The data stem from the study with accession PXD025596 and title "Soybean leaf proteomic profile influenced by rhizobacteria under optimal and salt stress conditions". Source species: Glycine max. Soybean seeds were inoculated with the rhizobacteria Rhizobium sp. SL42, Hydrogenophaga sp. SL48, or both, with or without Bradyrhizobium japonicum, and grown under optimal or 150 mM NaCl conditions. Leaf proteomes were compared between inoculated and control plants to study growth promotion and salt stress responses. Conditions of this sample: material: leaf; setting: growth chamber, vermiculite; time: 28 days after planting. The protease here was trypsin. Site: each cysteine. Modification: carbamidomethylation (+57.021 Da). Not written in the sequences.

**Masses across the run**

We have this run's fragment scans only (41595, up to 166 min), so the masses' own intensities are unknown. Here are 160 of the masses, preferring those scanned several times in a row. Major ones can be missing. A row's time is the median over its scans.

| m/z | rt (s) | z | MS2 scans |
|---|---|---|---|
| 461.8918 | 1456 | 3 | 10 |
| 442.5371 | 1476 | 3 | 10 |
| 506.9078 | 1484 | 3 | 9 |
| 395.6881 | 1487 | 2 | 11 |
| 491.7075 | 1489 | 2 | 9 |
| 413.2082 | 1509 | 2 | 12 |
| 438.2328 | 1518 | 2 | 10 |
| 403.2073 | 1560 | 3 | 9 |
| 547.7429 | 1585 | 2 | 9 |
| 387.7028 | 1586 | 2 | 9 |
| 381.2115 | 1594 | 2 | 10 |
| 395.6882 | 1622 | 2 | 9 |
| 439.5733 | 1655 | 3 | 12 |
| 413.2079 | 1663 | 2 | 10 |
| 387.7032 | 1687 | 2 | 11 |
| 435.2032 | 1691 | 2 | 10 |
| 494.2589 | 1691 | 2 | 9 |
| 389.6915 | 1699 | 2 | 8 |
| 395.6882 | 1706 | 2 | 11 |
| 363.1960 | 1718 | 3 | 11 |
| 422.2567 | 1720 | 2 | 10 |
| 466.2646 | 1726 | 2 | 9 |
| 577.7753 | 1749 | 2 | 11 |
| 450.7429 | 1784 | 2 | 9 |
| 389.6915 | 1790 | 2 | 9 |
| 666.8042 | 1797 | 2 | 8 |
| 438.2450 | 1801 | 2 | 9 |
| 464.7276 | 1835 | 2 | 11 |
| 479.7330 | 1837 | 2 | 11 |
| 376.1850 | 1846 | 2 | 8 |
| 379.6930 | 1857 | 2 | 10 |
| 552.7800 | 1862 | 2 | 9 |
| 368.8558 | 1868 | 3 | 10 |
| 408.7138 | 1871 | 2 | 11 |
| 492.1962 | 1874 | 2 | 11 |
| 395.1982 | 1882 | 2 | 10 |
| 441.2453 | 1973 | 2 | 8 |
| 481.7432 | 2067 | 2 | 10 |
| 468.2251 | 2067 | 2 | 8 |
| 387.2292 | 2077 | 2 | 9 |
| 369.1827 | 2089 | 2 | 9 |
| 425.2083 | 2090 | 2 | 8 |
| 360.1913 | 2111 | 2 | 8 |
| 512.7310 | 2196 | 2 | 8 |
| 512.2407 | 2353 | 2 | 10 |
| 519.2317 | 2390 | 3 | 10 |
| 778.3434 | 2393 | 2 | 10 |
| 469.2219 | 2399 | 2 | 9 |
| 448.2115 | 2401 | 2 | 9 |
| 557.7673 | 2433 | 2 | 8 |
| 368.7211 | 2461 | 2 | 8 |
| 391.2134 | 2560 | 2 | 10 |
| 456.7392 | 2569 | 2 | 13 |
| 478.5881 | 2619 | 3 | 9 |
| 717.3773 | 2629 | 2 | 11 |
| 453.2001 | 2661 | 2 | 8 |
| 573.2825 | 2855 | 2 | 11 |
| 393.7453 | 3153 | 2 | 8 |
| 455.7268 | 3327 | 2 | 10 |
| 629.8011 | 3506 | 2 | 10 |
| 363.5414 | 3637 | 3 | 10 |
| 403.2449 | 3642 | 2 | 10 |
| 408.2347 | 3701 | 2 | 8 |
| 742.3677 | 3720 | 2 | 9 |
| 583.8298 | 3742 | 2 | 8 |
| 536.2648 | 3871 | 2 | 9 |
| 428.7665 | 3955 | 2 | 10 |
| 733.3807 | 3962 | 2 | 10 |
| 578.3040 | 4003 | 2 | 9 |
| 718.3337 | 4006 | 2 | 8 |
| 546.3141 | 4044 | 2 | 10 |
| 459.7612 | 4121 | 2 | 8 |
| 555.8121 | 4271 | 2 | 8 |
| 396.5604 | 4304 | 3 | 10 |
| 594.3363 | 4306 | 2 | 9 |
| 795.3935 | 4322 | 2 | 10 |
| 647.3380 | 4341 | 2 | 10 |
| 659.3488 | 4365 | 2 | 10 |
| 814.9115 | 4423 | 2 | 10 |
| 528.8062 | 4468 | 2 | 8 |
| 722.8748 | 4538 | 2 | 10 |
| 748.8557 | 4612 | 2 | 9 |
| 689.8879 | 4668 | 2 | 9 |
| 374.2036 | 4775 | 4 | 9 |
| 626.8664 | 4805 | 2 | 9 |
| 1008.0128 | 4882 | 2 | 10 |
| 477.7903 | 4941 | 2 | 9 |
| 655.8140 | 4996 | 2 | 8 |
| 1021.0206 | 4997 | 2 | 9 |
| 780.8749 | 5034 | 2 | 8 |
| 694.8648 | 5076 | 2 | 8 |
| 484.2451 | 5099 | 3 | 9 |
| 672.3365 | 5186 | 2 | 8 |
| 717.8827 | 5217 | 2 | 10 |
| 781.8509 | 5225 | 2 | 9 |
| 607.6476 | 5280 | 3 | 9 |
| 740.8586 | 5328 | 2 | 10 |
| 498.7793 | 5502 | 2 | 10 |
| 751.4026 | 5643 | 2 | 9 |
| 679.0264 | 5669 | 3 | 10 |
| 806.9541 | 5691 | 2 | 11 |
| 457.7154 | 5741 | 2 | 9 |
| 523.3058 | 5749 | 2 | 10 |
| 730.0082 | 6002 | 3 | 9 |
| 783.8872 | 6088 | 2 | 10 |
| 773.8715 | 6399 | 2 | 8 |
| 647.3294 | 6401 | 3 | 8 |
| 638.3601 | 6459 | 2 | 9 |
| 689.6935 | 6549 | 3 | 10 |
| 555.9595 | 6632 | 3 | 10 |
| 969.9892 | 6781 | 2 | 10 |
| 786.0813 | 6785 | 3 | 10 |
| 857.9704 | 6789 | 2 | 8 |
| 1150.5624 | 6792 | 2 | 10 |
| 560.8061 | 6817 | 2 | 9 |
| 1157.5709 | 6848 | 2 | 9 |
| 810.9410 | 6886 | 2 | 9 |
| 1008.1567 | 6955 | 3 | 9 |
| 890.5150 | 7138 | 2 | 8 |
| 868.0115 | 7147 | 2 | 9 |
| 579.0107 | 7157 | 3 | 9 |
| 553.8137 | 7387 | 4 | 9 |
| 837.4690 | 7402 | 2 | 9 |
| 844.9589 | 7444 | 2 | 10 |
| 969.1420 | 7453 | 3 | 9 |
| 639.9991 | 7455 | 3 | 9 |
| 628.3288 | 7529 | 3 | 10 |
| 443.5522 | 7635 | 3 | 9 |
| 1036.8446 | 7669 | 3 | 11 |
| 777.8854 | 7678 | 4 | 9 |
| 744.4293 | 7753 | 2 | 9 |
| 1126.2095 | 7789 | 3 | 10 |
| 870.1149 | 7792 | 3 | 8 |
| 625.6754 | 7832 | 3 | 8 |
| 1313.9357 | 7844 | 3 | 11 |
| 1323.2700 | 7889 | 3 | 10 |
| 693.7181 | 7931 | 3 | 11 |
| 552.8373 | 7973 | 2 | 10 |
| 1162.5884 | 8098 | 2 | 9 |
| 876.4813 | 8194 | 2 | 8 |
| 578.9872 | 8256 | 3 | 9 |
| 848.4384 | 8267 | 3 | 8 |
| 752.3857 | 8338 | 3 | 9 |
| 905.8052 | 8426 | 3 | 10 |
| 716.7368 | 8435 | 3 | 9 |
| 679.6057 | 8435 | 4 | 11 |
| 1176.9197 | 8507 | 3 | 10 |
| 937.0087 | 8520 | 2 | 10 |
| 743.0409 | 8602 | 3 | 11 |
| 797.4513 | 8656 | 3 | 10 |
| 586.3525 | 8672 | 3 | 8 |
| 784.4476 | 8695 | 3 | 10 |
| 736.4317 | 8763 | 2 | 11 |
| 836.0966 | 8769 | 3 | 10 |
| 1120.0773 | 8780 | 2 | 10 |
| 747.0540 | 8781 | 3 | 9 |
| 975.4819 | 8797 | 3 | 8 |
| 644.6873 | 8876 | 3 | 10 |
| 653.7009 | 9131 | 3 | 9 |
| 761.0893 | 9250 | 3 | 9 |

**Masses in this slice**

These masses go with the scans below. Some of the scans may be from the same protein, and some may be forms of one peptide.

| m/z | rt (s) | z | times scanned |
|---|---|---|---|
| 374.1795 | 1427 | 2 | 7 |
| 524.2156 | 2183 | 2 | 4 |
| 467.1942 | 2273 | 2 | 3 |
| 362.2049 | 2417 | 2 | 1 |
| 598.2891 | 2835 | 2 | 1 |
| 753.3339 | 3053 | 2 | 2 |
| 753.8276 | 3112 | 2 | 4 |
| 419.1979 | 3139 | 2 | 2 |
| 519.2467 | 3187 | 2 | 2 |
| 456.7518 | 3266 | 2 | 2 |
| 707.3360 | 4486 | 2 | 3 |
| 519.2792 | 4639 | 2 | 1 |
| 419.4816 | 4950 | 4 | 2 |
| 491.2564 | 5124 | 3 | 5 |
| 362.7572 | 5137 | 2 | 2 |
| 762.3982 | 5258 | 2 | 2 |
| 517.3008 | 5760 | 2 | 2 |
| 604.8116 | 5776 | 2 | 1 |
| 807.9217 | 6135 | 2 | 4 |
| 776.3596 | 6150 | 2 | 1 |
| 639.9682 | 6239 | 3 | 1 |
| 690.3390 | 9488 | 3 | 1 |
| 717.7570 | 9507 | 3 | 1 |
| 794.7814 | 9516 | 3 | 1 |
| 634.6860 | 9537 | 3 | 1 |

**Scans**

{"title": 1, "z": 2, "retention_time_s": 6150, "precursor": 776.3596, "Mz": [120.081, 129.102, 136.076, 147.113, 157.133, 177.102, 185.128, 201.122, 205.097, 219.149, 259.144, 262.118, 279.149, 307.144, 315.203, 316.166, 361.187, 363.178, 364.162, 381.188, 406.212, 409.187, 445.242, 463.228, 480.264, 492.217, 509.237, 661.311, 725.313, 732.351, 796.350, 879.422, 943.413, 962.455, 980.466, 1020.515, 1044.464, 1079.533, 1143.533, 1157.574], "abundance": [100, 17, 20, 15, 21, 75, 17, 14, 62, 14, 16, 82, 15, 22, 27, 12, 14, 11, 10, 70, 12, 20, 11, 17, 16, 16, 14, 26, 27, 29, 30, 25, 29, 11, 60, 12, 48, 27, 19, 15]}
Suggested sequence: GFGFVTFASEQSM[+15.9949]K
Confidence: very strong
Fragment ions: 120.08 -> imm. F, 129.10 -> y1-H2O, 147.11 -> y1, 177.10 -> a2, 201.12 -> int VT, 205.10 -> b2, 262.12 -> b3, 409.19 -> b4, 445.24 -> y4-CH4SO, 509.24 -> y4, 661.31 -> y6-CH4SO, 725.31 -> y6, 732.35 -> y7-CH4SO, 796.35 -> y7, 879.42 -> y8-CH4SO, 943.41 -> y8, 980.47 -> y9-CH4SO, 1044.46 -> y9, 1079.53 -> y10-CH4SO, 1143.53 -> y10

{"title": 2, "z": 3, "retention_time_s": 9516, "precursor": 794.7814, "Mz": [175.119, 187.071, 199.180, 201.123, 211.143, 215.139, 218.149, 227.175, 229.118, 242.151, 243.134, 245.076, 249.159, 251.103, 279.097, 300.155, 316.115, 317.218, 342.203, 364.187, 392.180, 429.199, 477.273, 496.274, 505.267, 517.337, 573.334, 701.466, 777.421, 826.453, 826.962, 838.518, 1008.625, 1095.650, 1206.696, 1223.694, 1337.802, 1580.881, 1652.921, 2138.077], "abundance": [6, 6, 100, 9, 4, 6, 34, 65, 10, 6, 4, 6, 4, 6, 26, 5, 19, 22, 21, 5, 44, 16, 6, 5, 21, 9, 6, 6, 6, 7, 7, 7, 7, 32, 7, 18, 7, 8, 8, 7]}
Suggested sequence: LIYDLLADELQSGLHALSIVAK
Confidence: very strong
Fragment ions: 187.07 -> int AD, 199.18 -> a2, 201.12 -> y2-NH3, 215.14 -> int EL-CO, 218.15 -> y2, 227.18 -> b2, 229.12 -> int DL, 242.15 -> int LQ, 243.13 -> int EL, 245.08 -> int DE, 251.10 -> int YD-CO, 279.10 -> int YD, 300.16 -> int LAD, 316.12 -> int ADE, 317.22 -> y3, 342.20 -> int DLL, 392.18 -> int IYD, 429.20 -> int LADE, 477.27 -> a4, 505.27 -> b4, 517.34 -> y5, 701.47 -> y7, 826.45 -> y16++, 826.96 -> y16++ isotope, 838.52 -> y8, 1008.63 -> y10, 1095.65 -> y11, 1206.70 -> y12-NH3, 1223.69 -> y12, 1580.88 -> y15

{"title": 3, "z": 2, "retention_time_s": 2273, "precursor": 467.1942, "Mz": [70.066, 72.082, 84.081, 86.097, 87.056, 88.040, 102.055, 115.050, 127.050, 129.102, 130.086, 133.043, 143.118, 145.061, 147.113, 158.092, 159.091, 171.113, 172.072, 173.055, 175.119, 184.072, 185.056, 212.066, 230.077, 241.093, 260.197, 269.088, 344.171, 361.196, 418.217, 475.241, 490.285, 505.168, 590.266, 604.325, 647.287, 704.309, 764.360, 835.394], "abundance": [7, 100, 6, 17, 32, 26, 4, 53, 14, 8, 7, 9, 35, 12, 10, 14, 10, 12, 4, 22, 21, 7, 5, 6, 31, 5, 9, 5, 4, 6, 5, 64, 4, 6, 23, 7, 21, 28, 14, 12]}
Suggested sequence: GGDGGDGGWR
Confidence: very strong
Fragment ions: 87.06 -> a2, 88.04 -> imm. D, 115.05 -> b2, 145.06 -> int GD-CO, 158.09 -> y1-NH3, 159.09 -> imm. W, 173.06 -> int GD, 175.12 -> y1, 212.07 -> b3-H2O, 230.08 -> b3, 269.09 -> b4-H2O, 344.17 -> y2-NH3, 361.20 -> y2, 418.22 -> y3, 475.24 -> y4, 590.27 -> y5, 647.29 -> y6, 704.31 -> y7

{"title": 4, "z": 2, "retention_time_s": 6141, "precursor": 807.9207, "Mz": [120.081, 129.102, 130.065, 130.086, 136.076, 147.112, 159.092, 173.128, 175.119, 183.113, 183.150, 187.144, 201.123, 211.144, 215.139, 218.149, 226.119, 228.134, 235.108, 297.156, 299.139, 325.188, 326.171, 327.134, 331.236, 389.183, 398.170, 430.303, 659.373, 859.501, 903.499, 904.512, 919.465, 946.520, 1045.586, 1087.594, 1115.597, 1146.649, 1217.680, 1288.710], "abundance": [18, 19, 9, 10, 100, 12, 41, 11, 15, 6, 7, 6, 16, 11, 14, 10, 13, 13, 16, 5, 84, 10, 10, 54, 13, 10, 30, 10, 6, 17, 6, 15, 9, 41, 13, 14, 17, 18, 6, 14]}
Suggested sequence: YYAATVSSLNDVLAK
Confidence: very strong
Fragment ions: 129.10 -> y1-H2O, 130.09 -> y1-NH3, 136.08 -> imm. Y, 147.11 -> y1, 201.12 -> y2-NH3, 218.15 -> y2, 228.13 -> int LN, 235.11 -> int YA, 299.14 -> a2, 327.13 -> b2, 331.24 -> y3, 398.17 -> b3, 430.30 -> y4, 659.37 -> y6, 859.50 -> y8, 946.52 -> y9, 1045.59 -> y10, 1146.65 -> y11, 1217.68 -> y12, 1288.71 -> y13

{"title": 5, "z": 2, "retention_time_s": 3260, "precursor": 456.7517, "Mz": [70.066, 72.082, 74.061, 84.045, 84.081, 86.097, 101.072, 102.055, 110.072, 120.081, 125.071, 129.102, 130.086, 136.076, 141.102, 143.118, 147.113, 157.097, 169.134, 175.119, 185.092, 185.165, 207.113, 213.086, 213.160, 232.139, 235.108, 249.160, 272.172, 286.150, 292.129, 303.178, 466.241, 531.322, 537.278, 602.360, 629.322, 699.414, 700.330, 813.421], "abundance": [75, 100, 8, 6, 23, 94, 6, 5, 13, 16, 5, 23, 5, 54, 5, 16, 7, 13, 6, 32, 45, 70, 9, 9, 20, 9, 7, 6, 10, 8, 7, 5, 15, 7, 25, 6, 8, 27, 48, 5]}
Suggested sequence: VLYAYQR
Confidence: very strong
Fragment ions: 72.08 -> imm. V, 84.05 -> imm. Q-NH3, 86.10 -> imm. L/I, 101.07 -> imm. Q, 136.08 -> imm. Y, 175.12 -> y1, 185.17 -> a2, 207.11 -> int YA-CO, 213.16 -> b2, 235.11 -> int YA, 286.15 -> y2-NH3, 292.13 -> int YQ, 303.18 -> y2, 466.24 -> y3, 537.28 -> y4, 813.42 -> y6

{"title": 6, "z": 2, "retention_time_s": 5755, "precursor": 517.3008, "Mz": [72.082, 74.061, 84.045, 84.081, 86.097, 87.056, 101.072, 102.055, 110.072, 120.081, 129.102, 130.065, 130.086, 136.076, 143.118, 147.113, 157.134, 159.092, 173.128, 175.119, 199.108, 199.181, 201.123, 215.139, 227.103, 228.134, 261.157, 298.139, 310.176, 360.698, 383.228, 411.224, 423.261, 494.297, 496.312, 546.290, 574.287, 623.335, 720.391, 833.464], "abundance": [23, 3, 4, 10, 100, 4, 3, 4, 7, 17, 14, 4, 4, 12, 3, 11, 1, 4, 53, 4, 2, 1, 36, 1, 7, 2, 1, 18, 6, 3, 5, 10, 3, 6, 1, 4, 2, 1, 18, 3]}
Suggested sequence: SLIPEALYK
Confidence: very strong
Fragment ions: 84.05 -> imm. E-H2O, 84.08 -> imm. K-NH3, 86.10 -> imm. L/I, 102.06 -> imm. E, 129.10 -> y1-H2O, 130.09 -> y1-NH3, 136.08 -> imm. Y, 147.11 -> y1, 173.13 -> a2, 199.11 -> int PE-CO, 201.12 -> b2, 227.10 -> int PE, 298.14 -> int PEA, 310.18 -> y2, 360.70 -> y6++, 411.22 -> int IPEA, 423.26 -> y3, 494.30 -> y4, 574.29 -> int PEALY, 623.34 -> y5, 720.39 -> y6

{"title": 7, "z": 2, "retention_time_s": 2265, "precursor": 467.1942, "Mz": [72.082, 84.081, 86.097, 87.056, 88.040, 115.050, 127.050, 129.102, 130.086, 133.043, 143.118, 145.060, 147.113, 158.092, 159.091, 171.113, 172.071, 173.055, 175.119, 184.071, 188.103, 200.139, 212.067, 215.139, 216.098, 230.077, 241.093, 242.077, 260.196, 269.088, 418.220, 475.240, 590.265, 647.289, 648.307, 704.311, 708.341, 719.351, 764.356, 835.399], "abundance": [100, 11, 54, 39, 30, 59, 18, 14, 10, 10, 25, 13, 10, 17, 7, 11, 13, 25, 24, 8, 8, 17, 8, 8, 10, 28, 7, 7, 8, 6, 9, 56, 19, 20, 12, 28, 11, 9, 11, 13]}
Same precursor as scan 3 and at about the same time. Shared peaks include that scan's b2, b3, y1, y3, y4, y5, y6 and y7.
Suggested sequence: GGDGGDGGWR
Confidence: very strong
Fragment ions: 87.06 -> a2, 88.04 -> imm. D, 115.05 -> b2, 145.06 -> int GD-CO, 158.09 -> y1-NH3, 159.09 -> imm. W, 173.06 -> int GD, 175.12 -> y1, 212.07 -> b3-H2O, 230.08 -> b3, 269.09 -> b4-H2O, 418.22 -> y3, 475.24 -> y4, 590.27 -> y5, 647.29 -> y6, 704.31 -> y7

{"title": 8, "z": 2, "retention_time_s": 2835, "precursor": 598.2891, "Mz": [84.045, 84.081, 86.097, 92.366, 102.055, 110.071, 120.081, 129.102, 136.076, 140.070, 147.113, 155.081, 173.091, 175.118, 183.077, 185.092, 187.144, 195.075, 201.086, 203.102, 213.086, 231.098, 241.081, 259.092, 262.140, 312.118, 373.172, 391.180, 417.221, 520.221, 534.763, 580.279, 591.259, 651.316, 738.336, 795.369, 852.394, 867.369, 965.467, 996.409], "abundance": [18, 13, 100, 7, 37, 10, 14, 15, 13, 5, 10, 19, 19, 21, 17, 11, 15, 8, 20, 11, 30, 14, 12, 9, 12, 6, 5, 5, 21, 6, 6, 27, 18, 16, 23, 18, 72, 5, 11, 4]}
Suggested sequence: ETIGGSAYGGQR
Confidence: very strong
Fragment ions: 84.05 -> imm. E-H2O, 86.10 -> imm. L/I, 102.06 -> a1, 136.08 -> imm. Y, 175.12 -> y1, 203.10 -> a2, 213.09 -> b2-H2O, 231.10 -> b2, 417.22 -> y4, 580.28 -> y5, 651.32 -> y6, 795.37 -> y8, 852.39 -> y9, 965.47 -> y10

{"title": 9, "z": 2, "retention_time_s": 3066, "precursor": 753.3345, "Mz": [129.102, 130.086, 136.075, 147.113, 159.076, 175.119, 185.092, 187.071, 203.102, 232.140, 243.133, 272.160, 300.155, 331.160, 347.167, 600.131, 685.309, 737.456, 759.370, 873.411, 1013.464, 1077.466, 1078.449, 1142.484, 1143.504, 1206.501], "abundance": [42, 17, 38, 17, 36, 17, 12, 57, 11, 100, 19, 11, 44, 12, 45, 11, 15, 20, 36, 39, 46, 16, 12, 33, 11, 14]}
Suggested sequence: DAIEGM[+15.9949]NGQNLDGR
Confidence: very strong
Fragment ions: 159.08 -> a2, 175.12 -> y1, 187.07 -> b2, 232.14 -> y2, 243.13 -> int IE, 272.16 -> a3, 300.16 -> b3, 347.17 -> y3, 759.37 -> y7, 873.41 -> y8, 1077.47 -> y10, 1142.48 -> b11-NH3, 1206.50 -> y11

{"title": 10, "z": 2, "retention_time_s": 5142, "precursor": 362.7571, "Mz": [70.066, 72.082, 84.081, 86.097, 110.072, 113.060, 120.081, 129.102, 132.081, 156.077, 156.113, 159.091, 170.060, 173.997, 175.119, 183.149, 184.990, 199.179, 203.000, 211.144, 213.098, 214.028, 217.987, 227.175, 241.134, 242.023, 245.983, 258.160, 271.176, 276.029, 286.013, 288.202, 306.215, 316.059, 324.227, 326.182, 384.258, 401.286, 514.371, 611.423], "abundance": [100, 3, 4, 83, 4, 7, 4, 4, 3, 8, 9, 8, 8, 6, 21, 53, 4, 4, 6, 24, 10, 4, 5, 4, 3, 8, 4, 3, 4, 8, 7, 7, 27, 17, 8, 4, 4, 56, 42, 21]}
Suggested sequence: no confident match

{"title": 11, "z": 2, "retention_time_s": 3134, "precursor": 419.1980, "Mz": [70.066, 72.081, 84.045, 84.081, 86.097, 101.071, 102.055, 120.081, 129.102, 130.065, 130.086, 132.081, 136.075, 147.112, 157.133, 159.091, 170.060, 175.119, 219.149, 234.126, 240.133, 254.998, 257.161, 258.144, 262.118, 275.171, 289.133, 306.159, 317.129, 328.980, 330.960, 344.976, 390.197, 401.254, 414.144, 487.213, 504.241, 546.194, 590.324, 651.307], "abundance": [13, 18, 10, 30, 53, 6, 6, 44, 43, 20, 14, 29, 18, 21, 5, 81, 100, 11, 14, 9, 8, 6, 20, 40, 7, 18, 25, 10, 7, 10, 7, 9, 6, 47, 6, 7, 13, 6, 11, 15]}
Suggested sequence: KEDSSSGK
Confidence: very weak
Also possible: KTCGDQK isolated at M+1, very weak
More than one peptide fits the precursor and some of the fragments.
Fragment ions (first sequence): 84.05 -> imm. E-H2O, 84.08 -> imm. K-NH3, 102.06 -> imm. E, 129.10 -> y1-H2O, 130.09 -> y1-NH3, 147.11 -> y1, 240.13 -> b2-H2O, 258.14 -> b2

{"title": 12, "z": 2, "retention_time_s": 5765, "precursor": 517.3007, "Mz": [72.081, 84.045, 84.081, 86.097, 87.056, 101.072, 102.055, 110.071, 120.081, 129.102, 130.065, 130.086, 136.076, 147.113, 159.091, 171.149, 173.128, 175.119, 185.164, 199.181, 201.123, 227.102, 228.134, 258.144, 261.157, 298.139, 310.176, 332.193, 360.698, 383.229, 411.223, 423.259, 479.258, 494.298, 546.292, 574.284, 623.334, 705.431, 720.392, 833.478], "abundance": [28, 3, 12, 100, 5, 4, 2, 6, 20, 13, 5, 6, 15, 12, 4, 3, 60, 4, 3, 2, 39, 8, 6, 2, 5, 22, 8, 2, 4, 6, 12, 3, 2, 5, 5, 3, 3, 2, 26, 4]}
The same precursor as scan 6 and at about the same time. Recurring here: scan 6's b2, y1, y2, y3, y4, y5, y6 and y6++.
Suggested sequence: SLIPEALYK
Confidence: very strong
Fragment ions: 84.05 -> imm. E-H2O, 84.08 -> imm. K-NH3, 86.10 -> imm. L/I, 102.06 -> imm. E, 129.10 -> y1-H2O, 130.09 -> y1-NH3, 136.08 -> imm. Y, 147.11 -> y1, 173.13 -> a2, 201.12 -> b2, 227.10 -> int PE, 298.14 -> int PEA, 310.18 -> y2, 360.70 -> y6++, 411.22 -> int IPEA, 423.26 -> y3, 494.30 -> y4, 574.28 -> int PEALY, 623.33 -> y5, 720.39 -> y6, 833.48 -> y7

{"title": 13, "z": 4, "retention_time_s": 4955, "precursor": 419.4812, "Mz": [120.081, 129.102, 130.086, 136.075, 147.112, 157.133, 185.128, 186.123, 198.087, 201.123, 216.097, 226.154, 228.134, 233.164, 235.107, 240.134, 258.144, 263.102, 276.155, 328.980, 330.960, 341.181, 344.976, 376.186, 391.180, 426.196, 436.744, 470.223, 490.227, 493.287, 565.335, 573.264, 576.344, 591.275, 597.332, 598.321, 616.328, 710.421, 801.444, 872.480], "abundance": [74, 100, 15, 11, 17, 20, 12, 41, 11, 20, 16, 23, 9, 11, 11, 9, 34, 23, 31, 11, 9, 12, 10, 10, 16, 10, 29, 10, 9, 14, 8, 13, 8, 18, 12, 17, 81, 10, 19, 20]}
Suggested sequence: FDLNTVIAGKPKDEK
Confidence: very strong
Fragment ions: 120.08 -> imm. F, 129.10 -> y1-H2O, 130.09 -> y1-NH3, 147.11 -> y1, 157.13 -> int IA-CO, 185.13 -> int IA, 186.12 -> int GK, 198.09 -> int NT-H2O, 201.12 -> int TV, 216.10 -> int NT, 226.15 -> int KP, 228.13 -> int LN, 235.11 -> a2, 258.14 -> y2-H2O, 263.10 -> b2, 276.16 -> y2, 341.18 -> int PKD, 376.19 -> b3, 391.18 -> y3, 436.74 -> y8++, 470.22 -> int PKDE, 490.23 -> b4, 493.29 -> y9++, 573.26 -> b5-H2O, 591.28 -> b5, 598.32 -> y5-H2O, 616.33 -> y5, 801.44 -> y7, 872.48 -> y8

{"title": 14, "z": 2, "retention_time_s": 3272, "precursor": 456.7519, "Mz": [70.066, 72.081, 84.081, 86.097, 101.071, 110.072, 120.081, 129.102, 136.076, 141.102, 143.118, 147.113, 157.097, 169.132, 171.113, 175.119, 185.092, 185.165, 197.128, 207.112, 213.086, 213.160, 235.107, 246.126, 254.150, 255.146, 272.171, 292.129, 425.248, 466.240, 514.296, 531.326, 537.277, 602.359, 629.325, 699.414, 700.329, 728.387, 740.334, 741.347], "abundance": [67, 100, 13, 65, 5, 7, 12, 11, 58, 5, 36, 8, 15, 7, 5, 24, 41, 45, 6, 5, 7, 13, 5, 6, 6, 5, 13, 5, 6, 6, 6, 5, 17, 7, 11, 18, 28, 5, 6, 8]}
The same precursor as scan 5 and at about the same time. The peaks in common include scan 5's b2, y1, y3 and y4.
Suggested sequence: VLYAYQR
Confidence: strong
Fragment ions: 72.08 -> imm. V, 86.10 -> imm. L/I, 101.07 -> imm. Q, 136.08 -> imm. Y, 175.12 -> y1, 185.17 -> a2, 207.11 -> int YA-CO, 213.16 -> b2, 235.11 -> int YA, 292.13 -> int YQ, 466.24 -> y3, 537.28 -> y4

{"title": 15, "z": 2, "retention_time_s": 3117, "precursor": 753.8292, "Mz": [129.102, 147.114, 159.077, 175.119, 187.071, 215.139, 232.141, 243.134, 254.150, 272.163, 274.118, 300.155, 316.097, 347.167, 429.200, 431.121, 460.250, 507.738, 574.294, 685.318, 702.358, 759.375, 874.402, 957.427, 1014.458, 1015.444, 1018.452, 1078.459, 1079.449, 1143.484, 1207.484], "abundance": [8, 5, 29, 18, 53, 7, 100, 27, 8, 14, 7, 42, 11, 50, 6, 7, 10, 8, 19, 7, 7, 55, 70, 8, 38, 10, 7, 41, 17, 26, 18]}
Against scan 9, the neutral mass is about 0.99 Da heavier. The peaks in common include scan 9's b2, b3, y1, y2, y3 and y7. Moved by the same mass: that scan's y8 to 874.40, y10 to 1078.46.
Suggested sequence: DAIEGM[+15.9949]N[+0.9840]GQNLDGR
Confidence: very strong
Fragment ions: 159.08 -> a2, 175.12 -> y1, 187.07 -> b2, 215.14 -> int IE-CO, 232.14 -> y2, 243.13 -> int IE, 272.16 -> a3, 300.16 -> b3, 347.17 -> y3, 429.20 -> b4, 460.25 -> y4, 574.29 -> y5, 702.36 -> y6, 759.38 -> y7, 874.40 -> y8, 1014.46 -> y10-CH4SO, 1078.46 -> y10

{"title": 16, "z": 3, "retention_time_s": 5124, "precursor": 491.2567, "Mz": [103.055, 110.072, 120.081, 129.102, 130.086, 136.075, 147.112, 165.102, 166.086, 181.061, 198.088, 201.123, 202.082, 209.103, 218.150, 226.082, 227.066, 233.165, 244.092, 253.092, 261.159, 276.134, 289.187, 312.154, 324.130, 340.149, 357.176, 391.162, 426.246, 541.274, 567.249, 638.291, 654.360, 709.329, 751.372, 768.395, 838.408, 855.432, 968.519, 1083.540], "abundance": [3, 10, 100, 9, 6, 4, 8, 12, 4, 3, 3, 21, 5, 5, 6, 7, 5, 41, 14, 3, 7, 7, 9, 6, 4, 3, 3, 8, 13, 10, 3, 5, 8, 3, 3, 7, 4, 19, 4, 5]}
Suggested sequence: LFQDISNLDHAAK
Confidence: very strong
Fragment ions: 110.07 -> imm. H, 120.08 -> imm. F, 129.10 -> y1-H2O, 130.09 -> y1-NH3, 147.11 -> y1, 201.12 -> y2-NH3, 202.08 -> int SN, 209.10 -> int HA, 218.15 -> y2, 233.17 -> a2, 244.09 -> int QD, 253.09 -> int DH, 261.16 -> b2, 276.13 -> int FQ, 289.19 -> y3, 324.13 -> int DHA, 357.18 -> int QDI, 391.16 -> int FQD, 426.25 -> y4, 541.27 -> y5, 654.36 -> y6, 751.37 -> y7-NH3, 768.40 -> y7, 838.41 -> y8-NH3, 855.43 -> y8, 968.52 -> y9, 1083.54 -> y10

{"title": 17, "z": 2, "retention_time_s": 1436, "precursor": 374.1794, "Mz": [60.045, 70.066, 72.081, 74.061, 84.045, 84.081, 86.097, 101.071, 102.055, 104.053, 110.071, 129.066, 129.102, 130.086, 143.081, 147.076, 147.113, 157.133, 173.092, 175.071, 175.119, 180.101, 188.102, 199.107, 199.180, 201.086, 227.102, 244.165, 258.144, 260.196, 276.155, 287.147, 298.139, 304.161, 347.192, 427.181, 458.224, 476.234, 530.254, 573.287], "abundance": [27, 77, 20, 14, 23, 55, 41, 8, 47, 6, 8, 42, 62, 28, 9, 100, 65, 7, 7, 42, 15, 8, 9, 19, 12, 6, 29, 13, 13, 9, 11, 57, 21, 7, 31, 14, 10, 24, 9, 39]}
Suggested sequence: SSPEAEK
Confidence: very strong
Fragment ions: 60.05 -> a1, 70.07 -> imm. P, 84.05 -> imm. E-H2O, 84.08 -> imm. K-NH3, 102.06 -> imm. E, 129.10 -> y1-H2O, 130.09 -> y1-NH3, 147.08 -> a2, 147.11 -> y1, 173.09 -> int EA-CO, 175.07 -> b2, 199.11 -> int PE-CO, 201.09 -> int EA, 227.10 -> int PE, 258.14 -> y2-H2O, 276.16 -> y2, 287.15 -> y5++, 298.14 -> int PEA, 347.19 -> y3, 427.18 -> int PEAE, 458.22 -> y4-H2O, 476.23 -> y4, 573.29 -> y5

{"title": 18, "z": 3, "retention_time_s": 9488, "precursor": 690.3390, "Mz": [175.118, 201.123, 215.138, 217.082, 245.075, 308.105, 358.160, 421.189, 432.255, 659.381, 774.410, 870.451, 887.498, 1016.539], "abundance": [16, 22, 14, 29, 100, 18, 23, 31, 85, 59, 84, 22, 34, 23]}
Suggested sequence: DEIFCLFEGALDNLGSLR
Confidence: strong
Fragment ions: 175.12 -> y1, 201.12 -> int SL, 217.08 -> a2, 245.08 -> b2, 308.11 -> int FC, 358.16 -> b3, 421.19 -> int IFC, 432.26 -> y4, 659.38 -> y6, 774.41 -> y7, 887.50 -> y8

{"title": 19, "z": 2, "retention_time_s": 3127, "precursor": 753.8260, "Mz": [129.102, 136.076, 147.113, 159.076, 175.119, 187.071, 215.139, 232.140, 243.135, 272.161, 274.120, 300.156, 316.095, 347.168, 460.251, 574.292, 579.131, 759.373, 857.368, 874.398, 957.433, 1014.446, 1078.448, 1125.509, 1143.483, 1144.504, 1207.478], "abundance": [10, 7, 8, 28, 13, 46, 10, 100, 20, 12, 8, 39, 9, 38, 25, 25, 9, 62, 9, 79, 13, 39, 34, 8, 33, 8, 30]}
Same precursor as scan 15 and at about the same time. Shared peaks include that scan's y1, y2, y3, y4, y5, y7, y8 and y10.
Suggested sequence: DAIEGM[+15.9949]N[+0.9840]GQNLDGR
Confidence: very strong
Fragment ions: 159.08 -> a2, 175.12 -> y1, 187.07 -> b2, 215.14 -> int IE-CO, 232.14 -> y2, 243.14 -> int IE, 272.16 -> a3, 300.16 -> b3, 347.17 -> y3, 460.25 -> y4, 574.29 -> y5, 759.37 -> y7, 857.37 -> y8-NH3, 874.40 -> y8, 957.43 -> y9-CH4SO, 1078.45 -> y10

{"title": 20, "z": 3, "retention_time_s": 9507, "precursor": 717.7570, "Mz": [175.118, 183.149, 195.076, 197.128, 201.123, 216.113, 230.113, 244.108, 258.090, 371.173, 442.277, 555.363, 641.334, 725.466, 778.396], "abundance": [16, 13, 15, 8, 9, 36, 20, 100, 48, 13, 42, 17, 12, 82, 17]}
Suggested sequence: TQPLTISAILM[+15.9949]QIAVLPIGR
Confidence: strong
Fragment ions: 175.12 -> y1, 230.11 -> b2, 442.28 -> y4, 555.36 -> y5, 725.47 -> y7

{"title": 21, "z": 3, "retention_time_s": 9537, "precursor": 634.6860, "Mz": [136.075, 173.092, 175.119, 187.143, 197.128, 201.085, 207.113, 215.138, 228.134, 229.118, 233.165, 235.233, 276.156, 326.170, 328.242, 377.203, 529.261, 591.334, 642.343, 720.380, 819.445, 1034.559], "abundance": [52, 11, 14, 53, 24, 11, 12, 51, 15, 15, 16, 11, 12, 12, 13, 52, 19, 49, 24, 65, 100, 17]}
Suggested sequence: ITAENLLNTLVETLTEK
Confidence: very strong
Fragment ions: 173.09 -> int TA, 187.14 -> a2, 197.13 -> b2-H2O, 201.09 -> int AE, 215.14 -> b2, 228.13 -> int NL, 229.12 -> int VE, 276.16 -> y2, 377.20 -> y3, 529.26 -> b5, 591.33 -> y5, 642.34 -> b6, 720.38 -> y6, 819.45 -> y7

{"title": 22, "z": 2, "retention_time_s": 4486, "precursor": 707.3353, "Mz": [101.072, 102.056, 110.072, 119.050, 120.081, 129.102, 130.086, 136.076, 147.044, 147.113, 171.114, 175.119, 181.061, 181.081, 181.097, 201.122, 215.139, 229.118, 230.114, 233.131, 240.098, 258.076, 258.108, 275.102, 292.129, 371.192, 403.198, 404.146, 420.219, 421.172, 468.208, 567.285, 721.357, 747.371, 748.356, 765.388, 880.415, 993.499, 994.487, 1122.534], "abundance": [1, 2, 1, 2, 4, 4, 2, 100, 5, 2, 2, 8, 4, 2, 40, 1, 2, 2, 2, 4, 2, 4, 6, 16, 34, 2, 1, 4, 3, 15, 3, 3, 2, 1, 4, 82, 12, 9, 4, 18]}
Suggested sequence: YQELDPTFSGTR
Confidence: very strong
Fragment ions: 101.07 -> imm. Q, 102.06 -> imm. E, 120.08 -> imm. F, 136.08 -> imm. Y, 175.12 -> y1, 201.12 -> int LD-CO, 229.12 -> int LD, 230.11 -> int QE-CO, 240.10 -> int QE-H2O, 258.11 -> int QE, 275.10 -> b2-NH3, 292.13 -> b2, 371.19 -> int QEL, 404.15 -> b3-NH3, 420.22 -> y4, 421.17 -> b3, 567.29 -> y5, 747.37 -> y7-H2O, 748.36 -> y7-NH3, 765.39 -> y7, 880.42 -> y8, 993.50 -> y9, 1122.53 -> y10

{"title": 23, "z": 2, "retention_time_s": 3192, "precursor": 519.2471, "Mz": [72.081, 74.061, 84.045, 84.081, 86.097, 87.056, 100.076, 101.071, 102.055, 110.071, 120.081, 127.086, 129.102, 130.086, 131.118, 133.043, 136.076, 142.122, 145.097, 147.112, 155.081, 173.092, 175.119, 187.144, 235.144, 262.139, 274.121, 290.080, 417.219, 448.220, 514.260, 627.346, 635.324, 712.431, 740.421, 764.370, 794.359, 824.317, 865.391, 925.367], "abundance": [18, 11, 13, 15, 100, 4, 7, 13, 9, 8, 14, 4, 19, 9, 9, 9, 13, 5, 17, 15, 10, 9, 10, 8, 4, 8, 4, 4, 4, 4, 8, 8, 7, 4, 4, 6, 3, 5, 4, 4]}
Suggested sequence: ATADGFNVDK
Confidence: moderate
Fragment ions: 72.08 -> imm. V, 74.06 -> imm. T, 84.08 -> imm. K-NH3, 87.06 -> imm. N, 120.08 -> imm. F, 129.10 -> y1-H2O, 130.09 -> y1-NH3, 145.10 -> a2, 147.11 -> y1, 155.08 -> b2-H2O, 173.09 -> b2, 262.14 -> y2, 794.36 -> y7

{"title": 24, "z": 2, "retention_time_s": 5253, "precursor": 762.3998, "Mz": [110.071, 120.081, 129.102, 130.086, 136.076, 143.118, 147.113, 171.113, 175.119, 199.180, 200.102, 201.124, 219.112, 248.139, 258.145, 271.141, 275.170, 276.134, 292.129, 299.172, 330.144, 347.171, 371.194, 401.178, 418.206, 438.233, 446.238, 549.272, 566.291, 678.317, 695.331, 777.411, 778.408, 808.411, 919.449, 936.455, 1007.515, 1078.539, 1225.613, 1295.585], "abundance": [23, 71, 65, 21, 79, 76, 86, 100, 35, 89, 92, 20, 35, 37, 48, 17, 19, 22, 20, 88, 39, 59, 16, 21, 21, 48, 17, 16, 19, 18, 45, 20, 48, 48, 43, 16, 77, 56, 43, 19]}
Suggested sequence: VAQFAAQLEQYQK
Confidence: very strong
Fragment ions: 120.08 -> imm. F, 129.10 -> y1-H2O, 130.09 -> y1-NH3, 136.08 -> imm. Y, 143.12 -> a2, 147.11 -> y1, 171.11 -> b2, 200.10 -> int AQ, 219.11 -> int FA, 248.14 -> int QF-CO, 258.15 -> y2-NH3, 271.14 -> int AAQ, 275.17 -> y2, 276.13 -> int QF, 292.13 -> int QY, 299.17 -> b3, 347.17 -> int AQF, 371.19 -> int QLE, 418.21 -> int AQFA, 438.23 -> y3, 446.24 -> b4, 549.27 -> y4-NH3, 566.29 -> y4, 678.32 -> y5-NH3, 695.33 -> y5, 808.41 -> y6, 919.45 -> y7-NH3, 1007.52 -> y8, 1078.54 -> y9, 1225.61 -> y10

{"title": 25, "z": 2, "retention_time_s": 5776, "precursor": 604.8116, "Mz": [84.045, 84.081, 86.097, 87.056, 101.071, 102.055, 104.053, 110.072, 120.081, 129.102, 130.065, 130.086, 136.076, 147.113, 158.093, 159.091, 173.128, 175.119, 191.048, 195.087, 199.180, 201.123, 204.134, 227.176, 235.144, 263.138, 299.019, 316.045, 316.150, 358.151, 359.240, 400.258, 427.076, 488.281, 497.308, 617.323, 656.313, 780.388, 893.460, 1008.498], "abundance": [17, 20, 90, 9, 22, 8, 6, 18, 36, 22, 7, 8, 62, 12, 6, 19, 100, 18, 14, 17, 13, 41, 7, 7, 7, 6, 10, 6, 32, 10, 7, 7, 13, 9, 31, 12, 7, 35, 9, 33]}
Suggested sequence: SIDIYEEIAR
Confidence: very strong
Fragment ions: 84.05 -> imm. E-H2O, 86.10 -> imm. L/I, 102.06 -> imm. E, 136.08 -> imm. Y, 158.09 -> y1-NH3, 173.13 -> a2, 175.12 -> y1, 201.12 -> b2, 316.15 -> b3, 359.24 -> y3, 488.28 -> y4, 617.32 -> y5, 780.39 -> y6, 1008.50 -> y8

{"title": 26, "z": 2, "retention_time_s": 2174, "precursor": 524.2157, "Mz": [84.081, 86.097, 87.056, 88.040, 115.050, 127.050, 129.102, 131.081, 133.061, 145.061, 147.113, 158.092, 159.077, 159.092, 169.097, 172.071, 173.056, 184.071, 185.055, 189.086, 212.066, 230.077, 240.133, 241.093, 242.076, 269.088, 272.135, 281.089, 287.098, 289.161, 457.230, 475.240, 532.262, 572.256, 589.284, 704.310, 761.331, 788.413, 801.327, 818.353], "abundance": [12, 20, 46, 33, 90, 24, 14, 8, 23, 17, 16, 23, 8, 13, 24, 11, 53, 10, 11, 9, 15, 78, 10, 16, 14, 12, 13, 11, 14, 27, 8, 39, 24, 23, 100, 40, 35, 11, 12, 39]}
Relative to scan 3, this peptide measures about 114.04 Da heavier. Shared peaks include that scan's b2 and b3. Shifted by that mass: scan 3's y1 to 289.16 (y2 here), y2 to 475.24 (y3 here), y3 to 532.26 (y4 here), y4 to 589.28 (y5 here), y5 to 704.31 (y6 here).
Suggested sequence: GGDGGDGGWRN
Confidence: very strong
Fragment ions: 87.06 -> a2, 88.04 -> imm. D, 115.05 -> b2, 133.06 -> y1, 145.06 -> int GD-CO, 159.09 -> imm. W, 173.06 -> int GD, 212.07 -> b3-H2O, 230.08 -> b3, 269.09 -> b4-H2O, 272.14 -> y2-NH3, 287.10 -> b4, 289.16 -> y2, 457.23 -> y3-H2O, 475.24 -> y3, 532.26 -> y4, 572.26 -> y5-NH3, 589.28 -> y5, 704.31 -> y6, 761.33 -> y7, 801.33 -> y8-NH3, 818.35 -> y8

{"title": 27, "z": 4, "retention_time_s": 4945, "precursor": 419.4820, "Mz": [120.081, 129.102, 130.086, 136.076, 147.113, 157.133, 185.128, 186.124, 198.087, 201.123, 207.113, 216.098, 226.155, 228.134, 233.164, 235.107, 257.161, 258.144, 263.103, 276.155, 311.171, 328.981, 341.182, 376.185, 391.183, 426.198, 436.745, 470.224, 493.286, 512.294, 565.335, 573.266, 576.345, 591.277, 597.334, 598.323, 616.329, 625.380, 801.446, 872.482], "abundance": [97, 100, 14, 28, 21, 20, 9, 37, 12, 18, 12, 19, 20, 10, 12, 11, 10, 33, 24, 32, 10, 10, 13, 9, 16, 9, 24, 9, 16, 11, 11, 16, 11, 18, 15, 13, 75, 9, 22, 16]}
The same precursor as scan 13 and at about the same time. The peaks in common include that scan's y1, y2, y3, y5, y7, y8, y8++ and y9++.
Suggested sequence: FDLNTVIAGKPKDEK
Confidence: very strong
Fragment ions: 120.08 -> imm. F, 129.10 -> y1-H2O, 130.09 -> y1-NH3, 147.11 -> y1, 157.13 -> int IA-CO, 185.13 -> int IA, 186.12 -> int GK, 198.09 -> int NT-H2O, 201.12 -> int TV, 216.10 -> int NT, 226.16 -> int KP, 228.13 -> int LN, 235.11 -> a2, 257.16 -> int AGK, 258.14 -> y2-H2O, 263.10 -> b2, 276.16 -> y2, 341.18 -> int PKD, 376.19 -> b3, 391.18 -> y3, 436.75 -> y8++, 470.22 -> int PKDE, 493.29 -> y9++, 573.27 -> b5-H2O, 591.28 -> b5, 598.32 -> y5-H2O, 616.33 -> y5, 801.45 -> y7, 872.48 -> y8

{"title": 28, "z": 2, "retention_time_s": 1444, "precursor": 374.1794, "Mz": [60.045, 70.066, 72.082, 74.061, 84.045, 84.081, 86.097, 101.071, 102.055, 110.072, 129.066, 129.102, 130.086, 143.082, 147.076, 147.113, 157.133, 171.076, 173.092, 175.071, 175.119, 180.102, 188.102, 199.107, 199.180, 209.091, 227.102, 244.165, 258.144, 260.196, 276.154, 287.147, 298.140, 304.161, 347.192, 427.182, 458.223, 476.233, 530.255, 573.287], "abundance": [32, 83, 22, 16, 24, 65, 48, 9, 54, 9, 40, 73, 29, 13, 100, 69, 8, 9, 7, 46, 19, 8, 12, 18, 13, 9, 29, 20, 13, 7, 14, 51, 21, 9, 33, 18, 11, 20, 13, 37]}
Same precursor as scan 17 and at about the same time. The peaks in common include scan 17's b2, y1, y2, y3, y4, y5 and y5++.
Suggested sequence: SSPEAEK
Confidence: very strong
Fragment ions: 60.05 -> a1, 70.07 -> imm. P, 84.05 -> imm. E-H2O, 84.08 -> imm. K-NH3, 102.06 -> imm. E, 129.10 -> y1-H2O, 130.09 -> y1-NH3, 147.08 -> a2, 147.11 -> y1, 175.07 -> b2, 199.11 -> int PE-CO, 209.09 -> int PE-H2O, 227.10 -> int PE, 258.14 -> y2-H2O, 276.15 -> y2, 287.15 -> y5++, 298.14 -> int PEA, 347.19 -> y3, 427.18 -> int PEAE, 458.22 -> y4-H2O, 476.23 -> y4, 573.29 -> y5

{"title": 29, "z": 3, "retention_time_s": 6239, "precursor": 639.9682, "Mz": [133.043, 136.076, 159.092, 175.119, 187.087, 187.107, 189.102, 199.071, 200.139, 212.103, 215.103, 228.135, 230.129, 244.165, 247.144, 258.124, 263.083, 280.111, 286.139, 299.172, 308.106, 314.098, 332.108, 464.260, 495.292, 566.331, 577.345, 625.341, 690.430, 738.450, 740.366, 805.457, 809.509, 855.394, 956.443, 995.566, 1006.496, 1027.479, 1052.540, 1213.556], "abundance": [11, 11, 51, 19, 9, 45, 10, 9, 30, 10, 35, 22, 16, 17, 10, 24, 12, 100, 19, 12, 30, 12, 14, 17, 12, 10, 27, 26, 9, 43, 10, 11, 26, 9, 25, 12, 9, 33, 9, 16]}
Suggested sequence: CFVGGLAWATDDHALER
Confidence: very strong
Fragment ions: 133.04 -> a1, 159.09 -> imm. W, 175.12 -> y1, 228.14 -> int GGL, 280.11 -> a2, 299.17 -> int GGLA, 308.11 -> b2, 314.10 -> int TDD-H2O, 332.11 -> int TDD, 625.34 -> y5, 740.37 -> y6, 855.39 -> y7, 956.44 -> y8, 1027.48 -> y9, 1213.56 -> y10

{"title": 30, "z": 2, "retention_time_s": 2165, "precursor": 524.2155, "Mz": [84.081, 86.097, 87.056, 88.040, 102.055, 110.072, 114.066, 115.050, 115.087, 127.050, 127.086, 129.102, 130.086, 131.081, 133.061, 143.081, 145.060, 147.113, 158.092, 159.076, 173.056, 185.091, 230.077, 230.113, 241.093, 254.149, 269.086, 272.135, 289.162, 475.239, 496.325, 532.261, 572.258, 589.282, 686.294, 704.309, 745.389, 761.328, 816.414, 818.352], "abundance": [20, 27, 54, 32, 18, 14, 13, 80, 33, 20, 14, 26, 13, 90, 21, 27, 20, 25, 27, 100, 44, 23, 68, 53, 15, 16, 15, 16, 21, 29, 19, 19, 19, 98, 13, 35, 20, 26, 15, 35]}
The same precursor as scan 26 and at about the same time. Shared peaks include that scan's y1, y2, y3, y4, y5, y6, y7 and y8.
Suggested sequence: GGDGGDGGWRN
Confidence: very strong
Fragment ions: 87.06 -> a2, 88.04 -> imm. D, 115.05 -> b2, 133.06 -> y1, 145.06 -> int GD-CO, 173.06 -> int GD, 230.08 -> b3, 269.09 -> b4-H2O, 272.14 -> y2-NH3, 289.16 -> y2, 475.24 -> y3, 532.26 -> y4, 572.26 -> y5-NH3, 589.28 -> y5, 686.29 -> y6-H2O, 704.31 -> y6, 761.33 -> y7, 818.35 -> y8

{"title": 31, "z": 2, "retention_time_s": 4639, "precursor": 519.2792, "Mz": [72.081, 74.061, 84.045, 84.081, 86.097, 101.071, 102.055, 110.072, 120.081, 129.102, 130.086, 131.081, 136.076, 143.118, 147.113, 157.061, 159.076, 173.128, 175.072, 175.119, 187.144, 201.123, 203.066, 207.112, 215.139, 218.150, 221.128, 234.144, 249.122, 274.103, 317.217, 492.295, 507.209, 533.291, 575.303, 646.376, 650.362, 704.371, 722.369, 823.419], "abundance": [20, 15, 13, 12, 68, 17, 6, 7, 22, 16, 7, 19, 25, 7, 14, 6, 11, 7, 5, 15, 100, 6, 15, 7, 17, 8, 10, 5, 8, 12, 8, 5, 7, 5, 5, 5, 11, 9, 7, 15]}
Suggested sequence: TLTFEEVAK
Confidence: very strong
Fragment ions: 72.08 -> imm. V, 74.06 -> a1, 84.05 -> imm. E-H2O, 84.08 -> imm. K-NH3, 86.10 -> imm. L/I, 102.06 -> imm. E, 120.08 -> imm. F, 129.10 -> y1-H2O, 130.09 -> y1-NH3, 147.11 -> y1, 187.14 -> a2, 201.12 -> y2-NH3, 215.14 -> b2, 218.15 -> y2, 221.13 -> int TF-CO, 249.12 -> int TF, 317.22 -> y3, 507.21 -> int TFEE, 575.30 -> y5, 722.37 -> y6, 823.42 -> y7

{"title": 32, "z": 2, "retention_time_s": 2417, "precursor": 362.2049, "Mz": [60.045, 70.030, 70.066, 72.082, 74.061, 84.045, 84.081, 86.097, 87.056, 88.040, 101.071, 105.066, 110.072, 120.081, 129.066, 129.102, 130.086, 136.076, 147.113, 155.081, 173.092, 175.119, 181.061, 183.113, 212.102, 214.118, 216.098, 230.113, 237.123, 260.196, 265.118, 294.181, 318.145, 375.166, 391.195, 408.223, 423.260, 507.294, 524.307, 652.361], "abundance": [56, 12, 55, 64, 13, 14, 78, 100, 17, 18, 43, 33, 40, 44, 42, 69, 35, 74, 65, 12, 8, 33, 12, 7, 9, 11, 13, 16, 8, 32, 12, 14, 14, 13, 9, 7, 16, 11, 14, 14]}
Suggested sequence: AGATYLK
Confidence: very strong
Fragment ions: 74.06 -> imm. T, 84.08 -> imm. K-NH3, 86.10 -> imm. L/I, 101.07 -> a2, 129.07 -> b2, 129.10 -> y1-H2O, 130.09 -> y1-NH3, 136.08 -> imm. Y, 147.11 -> y1, 212.10 -> int GAT-H2O, 230.11 -> int GAT, 260.20 -> y2, 423.26 -> y3, 524.31 -> y4, 652.36 -> y6

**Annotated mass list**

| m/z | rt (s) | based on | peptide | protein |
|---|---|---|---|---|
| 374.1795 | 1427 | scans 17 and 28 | SSPEAEK | 16 kDa subunit of oxygen evolving system of photosystem II (C6SXP3) |
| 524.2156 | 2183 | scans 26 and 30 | GGDGGDGGWRN | RRM domain-containing protein (K7LP96) |
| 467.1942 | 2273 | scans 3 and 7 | GGDGGDGGWR | RRM domain-containing protein (K7LP96) |
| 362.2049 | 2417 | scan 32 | AGATYLK | Alpha-SNAP protein (C6TA16) |
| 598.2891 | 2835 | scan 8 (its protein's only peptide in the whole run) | ETIGGSAYGGQR | GOST seven transmembrane domain-containing protein (I1MK24) (rests on one peptide) |
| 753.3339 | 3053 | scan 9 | DAIEGM[+15.9949]NGQNLDGR | RRM domain-containing protein (K7LP96) |
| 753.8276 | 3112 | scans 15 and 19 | DAIEGM[+15.9949]N[+0.9840]GQNLDGR | RRM domain-containing protein (K7LP96) |
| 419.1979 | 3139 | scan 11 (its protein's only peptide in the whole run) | KEDSSSGK (only a guess) | Myeloid leukemia factor (C6TEE3), if the peptide is right (rests on one peptide) |
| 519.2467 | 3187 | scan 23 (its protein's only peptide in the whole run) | ATADGFNVDK (uncertain) | glycerol kinase (I1KGY8), if the peptide is right (rests on one peptide) |
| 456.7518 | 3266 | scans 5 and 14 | VLYAYQR | Serine carboxypeptidase-like 18 (A0A368UJT5) |
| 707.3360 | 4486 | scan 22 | YQELDPTFSGTR | Alpha-SNAP protein (C6TA16) |
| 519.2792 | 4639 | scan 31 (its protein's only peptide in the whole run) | TLTFEEVAK | Cytochrome b5 heme-binding domain-containing protein (I1NCP5) (rests on one peptide) |
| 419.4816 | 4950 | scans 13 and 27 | FDLNTVIAGKPKDEK | 16 kDa subunit of oxygen evolving system of photosystem II (C6SXP3) |
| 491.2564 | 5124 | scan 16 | LFQDISNLDHAAK | 16 kDa subunit of oxygen evolving system of photosystem II (C6SXP3) |
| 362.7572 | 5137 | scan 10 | not assigned | - |
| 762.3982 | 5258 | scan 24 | VAQFAAQLEQYQK | Alpha-SNAP protein (C6TA16) |
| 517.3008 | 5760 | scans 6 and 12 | SLIPEALYK | Serine carboxypeptidase-like 18 (A0A368UJT5) |
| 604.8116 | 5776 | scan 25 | SIDIYEEIAR | Alpha-SNAP protein (C6TA16) |
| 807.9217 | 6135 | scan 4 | YYAATVSSLNDVLAK | 16 kDa subunit of oxygen evolving system of photosystem II (C6SXP3) |
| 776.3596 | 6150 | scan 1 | GFGFVTFASEQSM[+15.9949]K | RRM domain-containing protein (K7LP96) |
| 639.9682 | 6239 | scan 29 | CFVGGLAWATDDHALER | a variant or close relative of RRM domain-containing protein (K7LP96) |
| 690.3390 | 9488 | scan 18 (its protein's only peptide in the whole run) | DEIFCLFEGALDNLGSLR | DUF3700 domain-containing protein (K7MAQ4) (rests on one peptide) |
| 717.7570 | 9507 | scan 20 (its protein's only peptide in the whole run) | TQPLTISAILM[+15.9949]QIAVLPIGR | Oligopeptide transporter 3 (I1KNL0) (rests on one peptide) |
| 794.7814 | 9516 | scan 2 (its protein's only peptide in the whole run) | LIYDLLADELQSGLHALSIVAK | BolA-like protein (Q84ZV2) (rests on one peptide) |
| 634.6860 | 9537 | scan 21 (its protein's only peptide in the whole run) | ITAENLLNTLVETLTEK | Reticulon-like protein (I1JJ04) (rests on one peptide) |

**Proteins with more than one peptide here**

- Scans 1, 3, 7, 9, 15, 19, 26, 29 and 30: 5 peptides of RRM domain-containing protein (LOC100796543, K7LP96) or of its close relatives.
- Scans 4, 13, 16, 17, 27 and 28: 4 peptides of 16 kDa subunit of oxygen evolving system of photosystem II (C6SXP3). These scans cover residues 172-186, 196-208 and 211-232 of its 234 residues.
- Scans 5, 6, 12 and 14: 2 peptides of Serine carboxypeptidase-like 18 (GLYMA_13G075200, A0A368UJT5). These scans cover residues 68-83 of its 293 residues.
- Scans 22, 24, 25 and 32: 4 peptides of Alpha-SNAP protein (C6TA16). These scans cover residues 52-58, 158-180 and 219-230 of its 290 residues.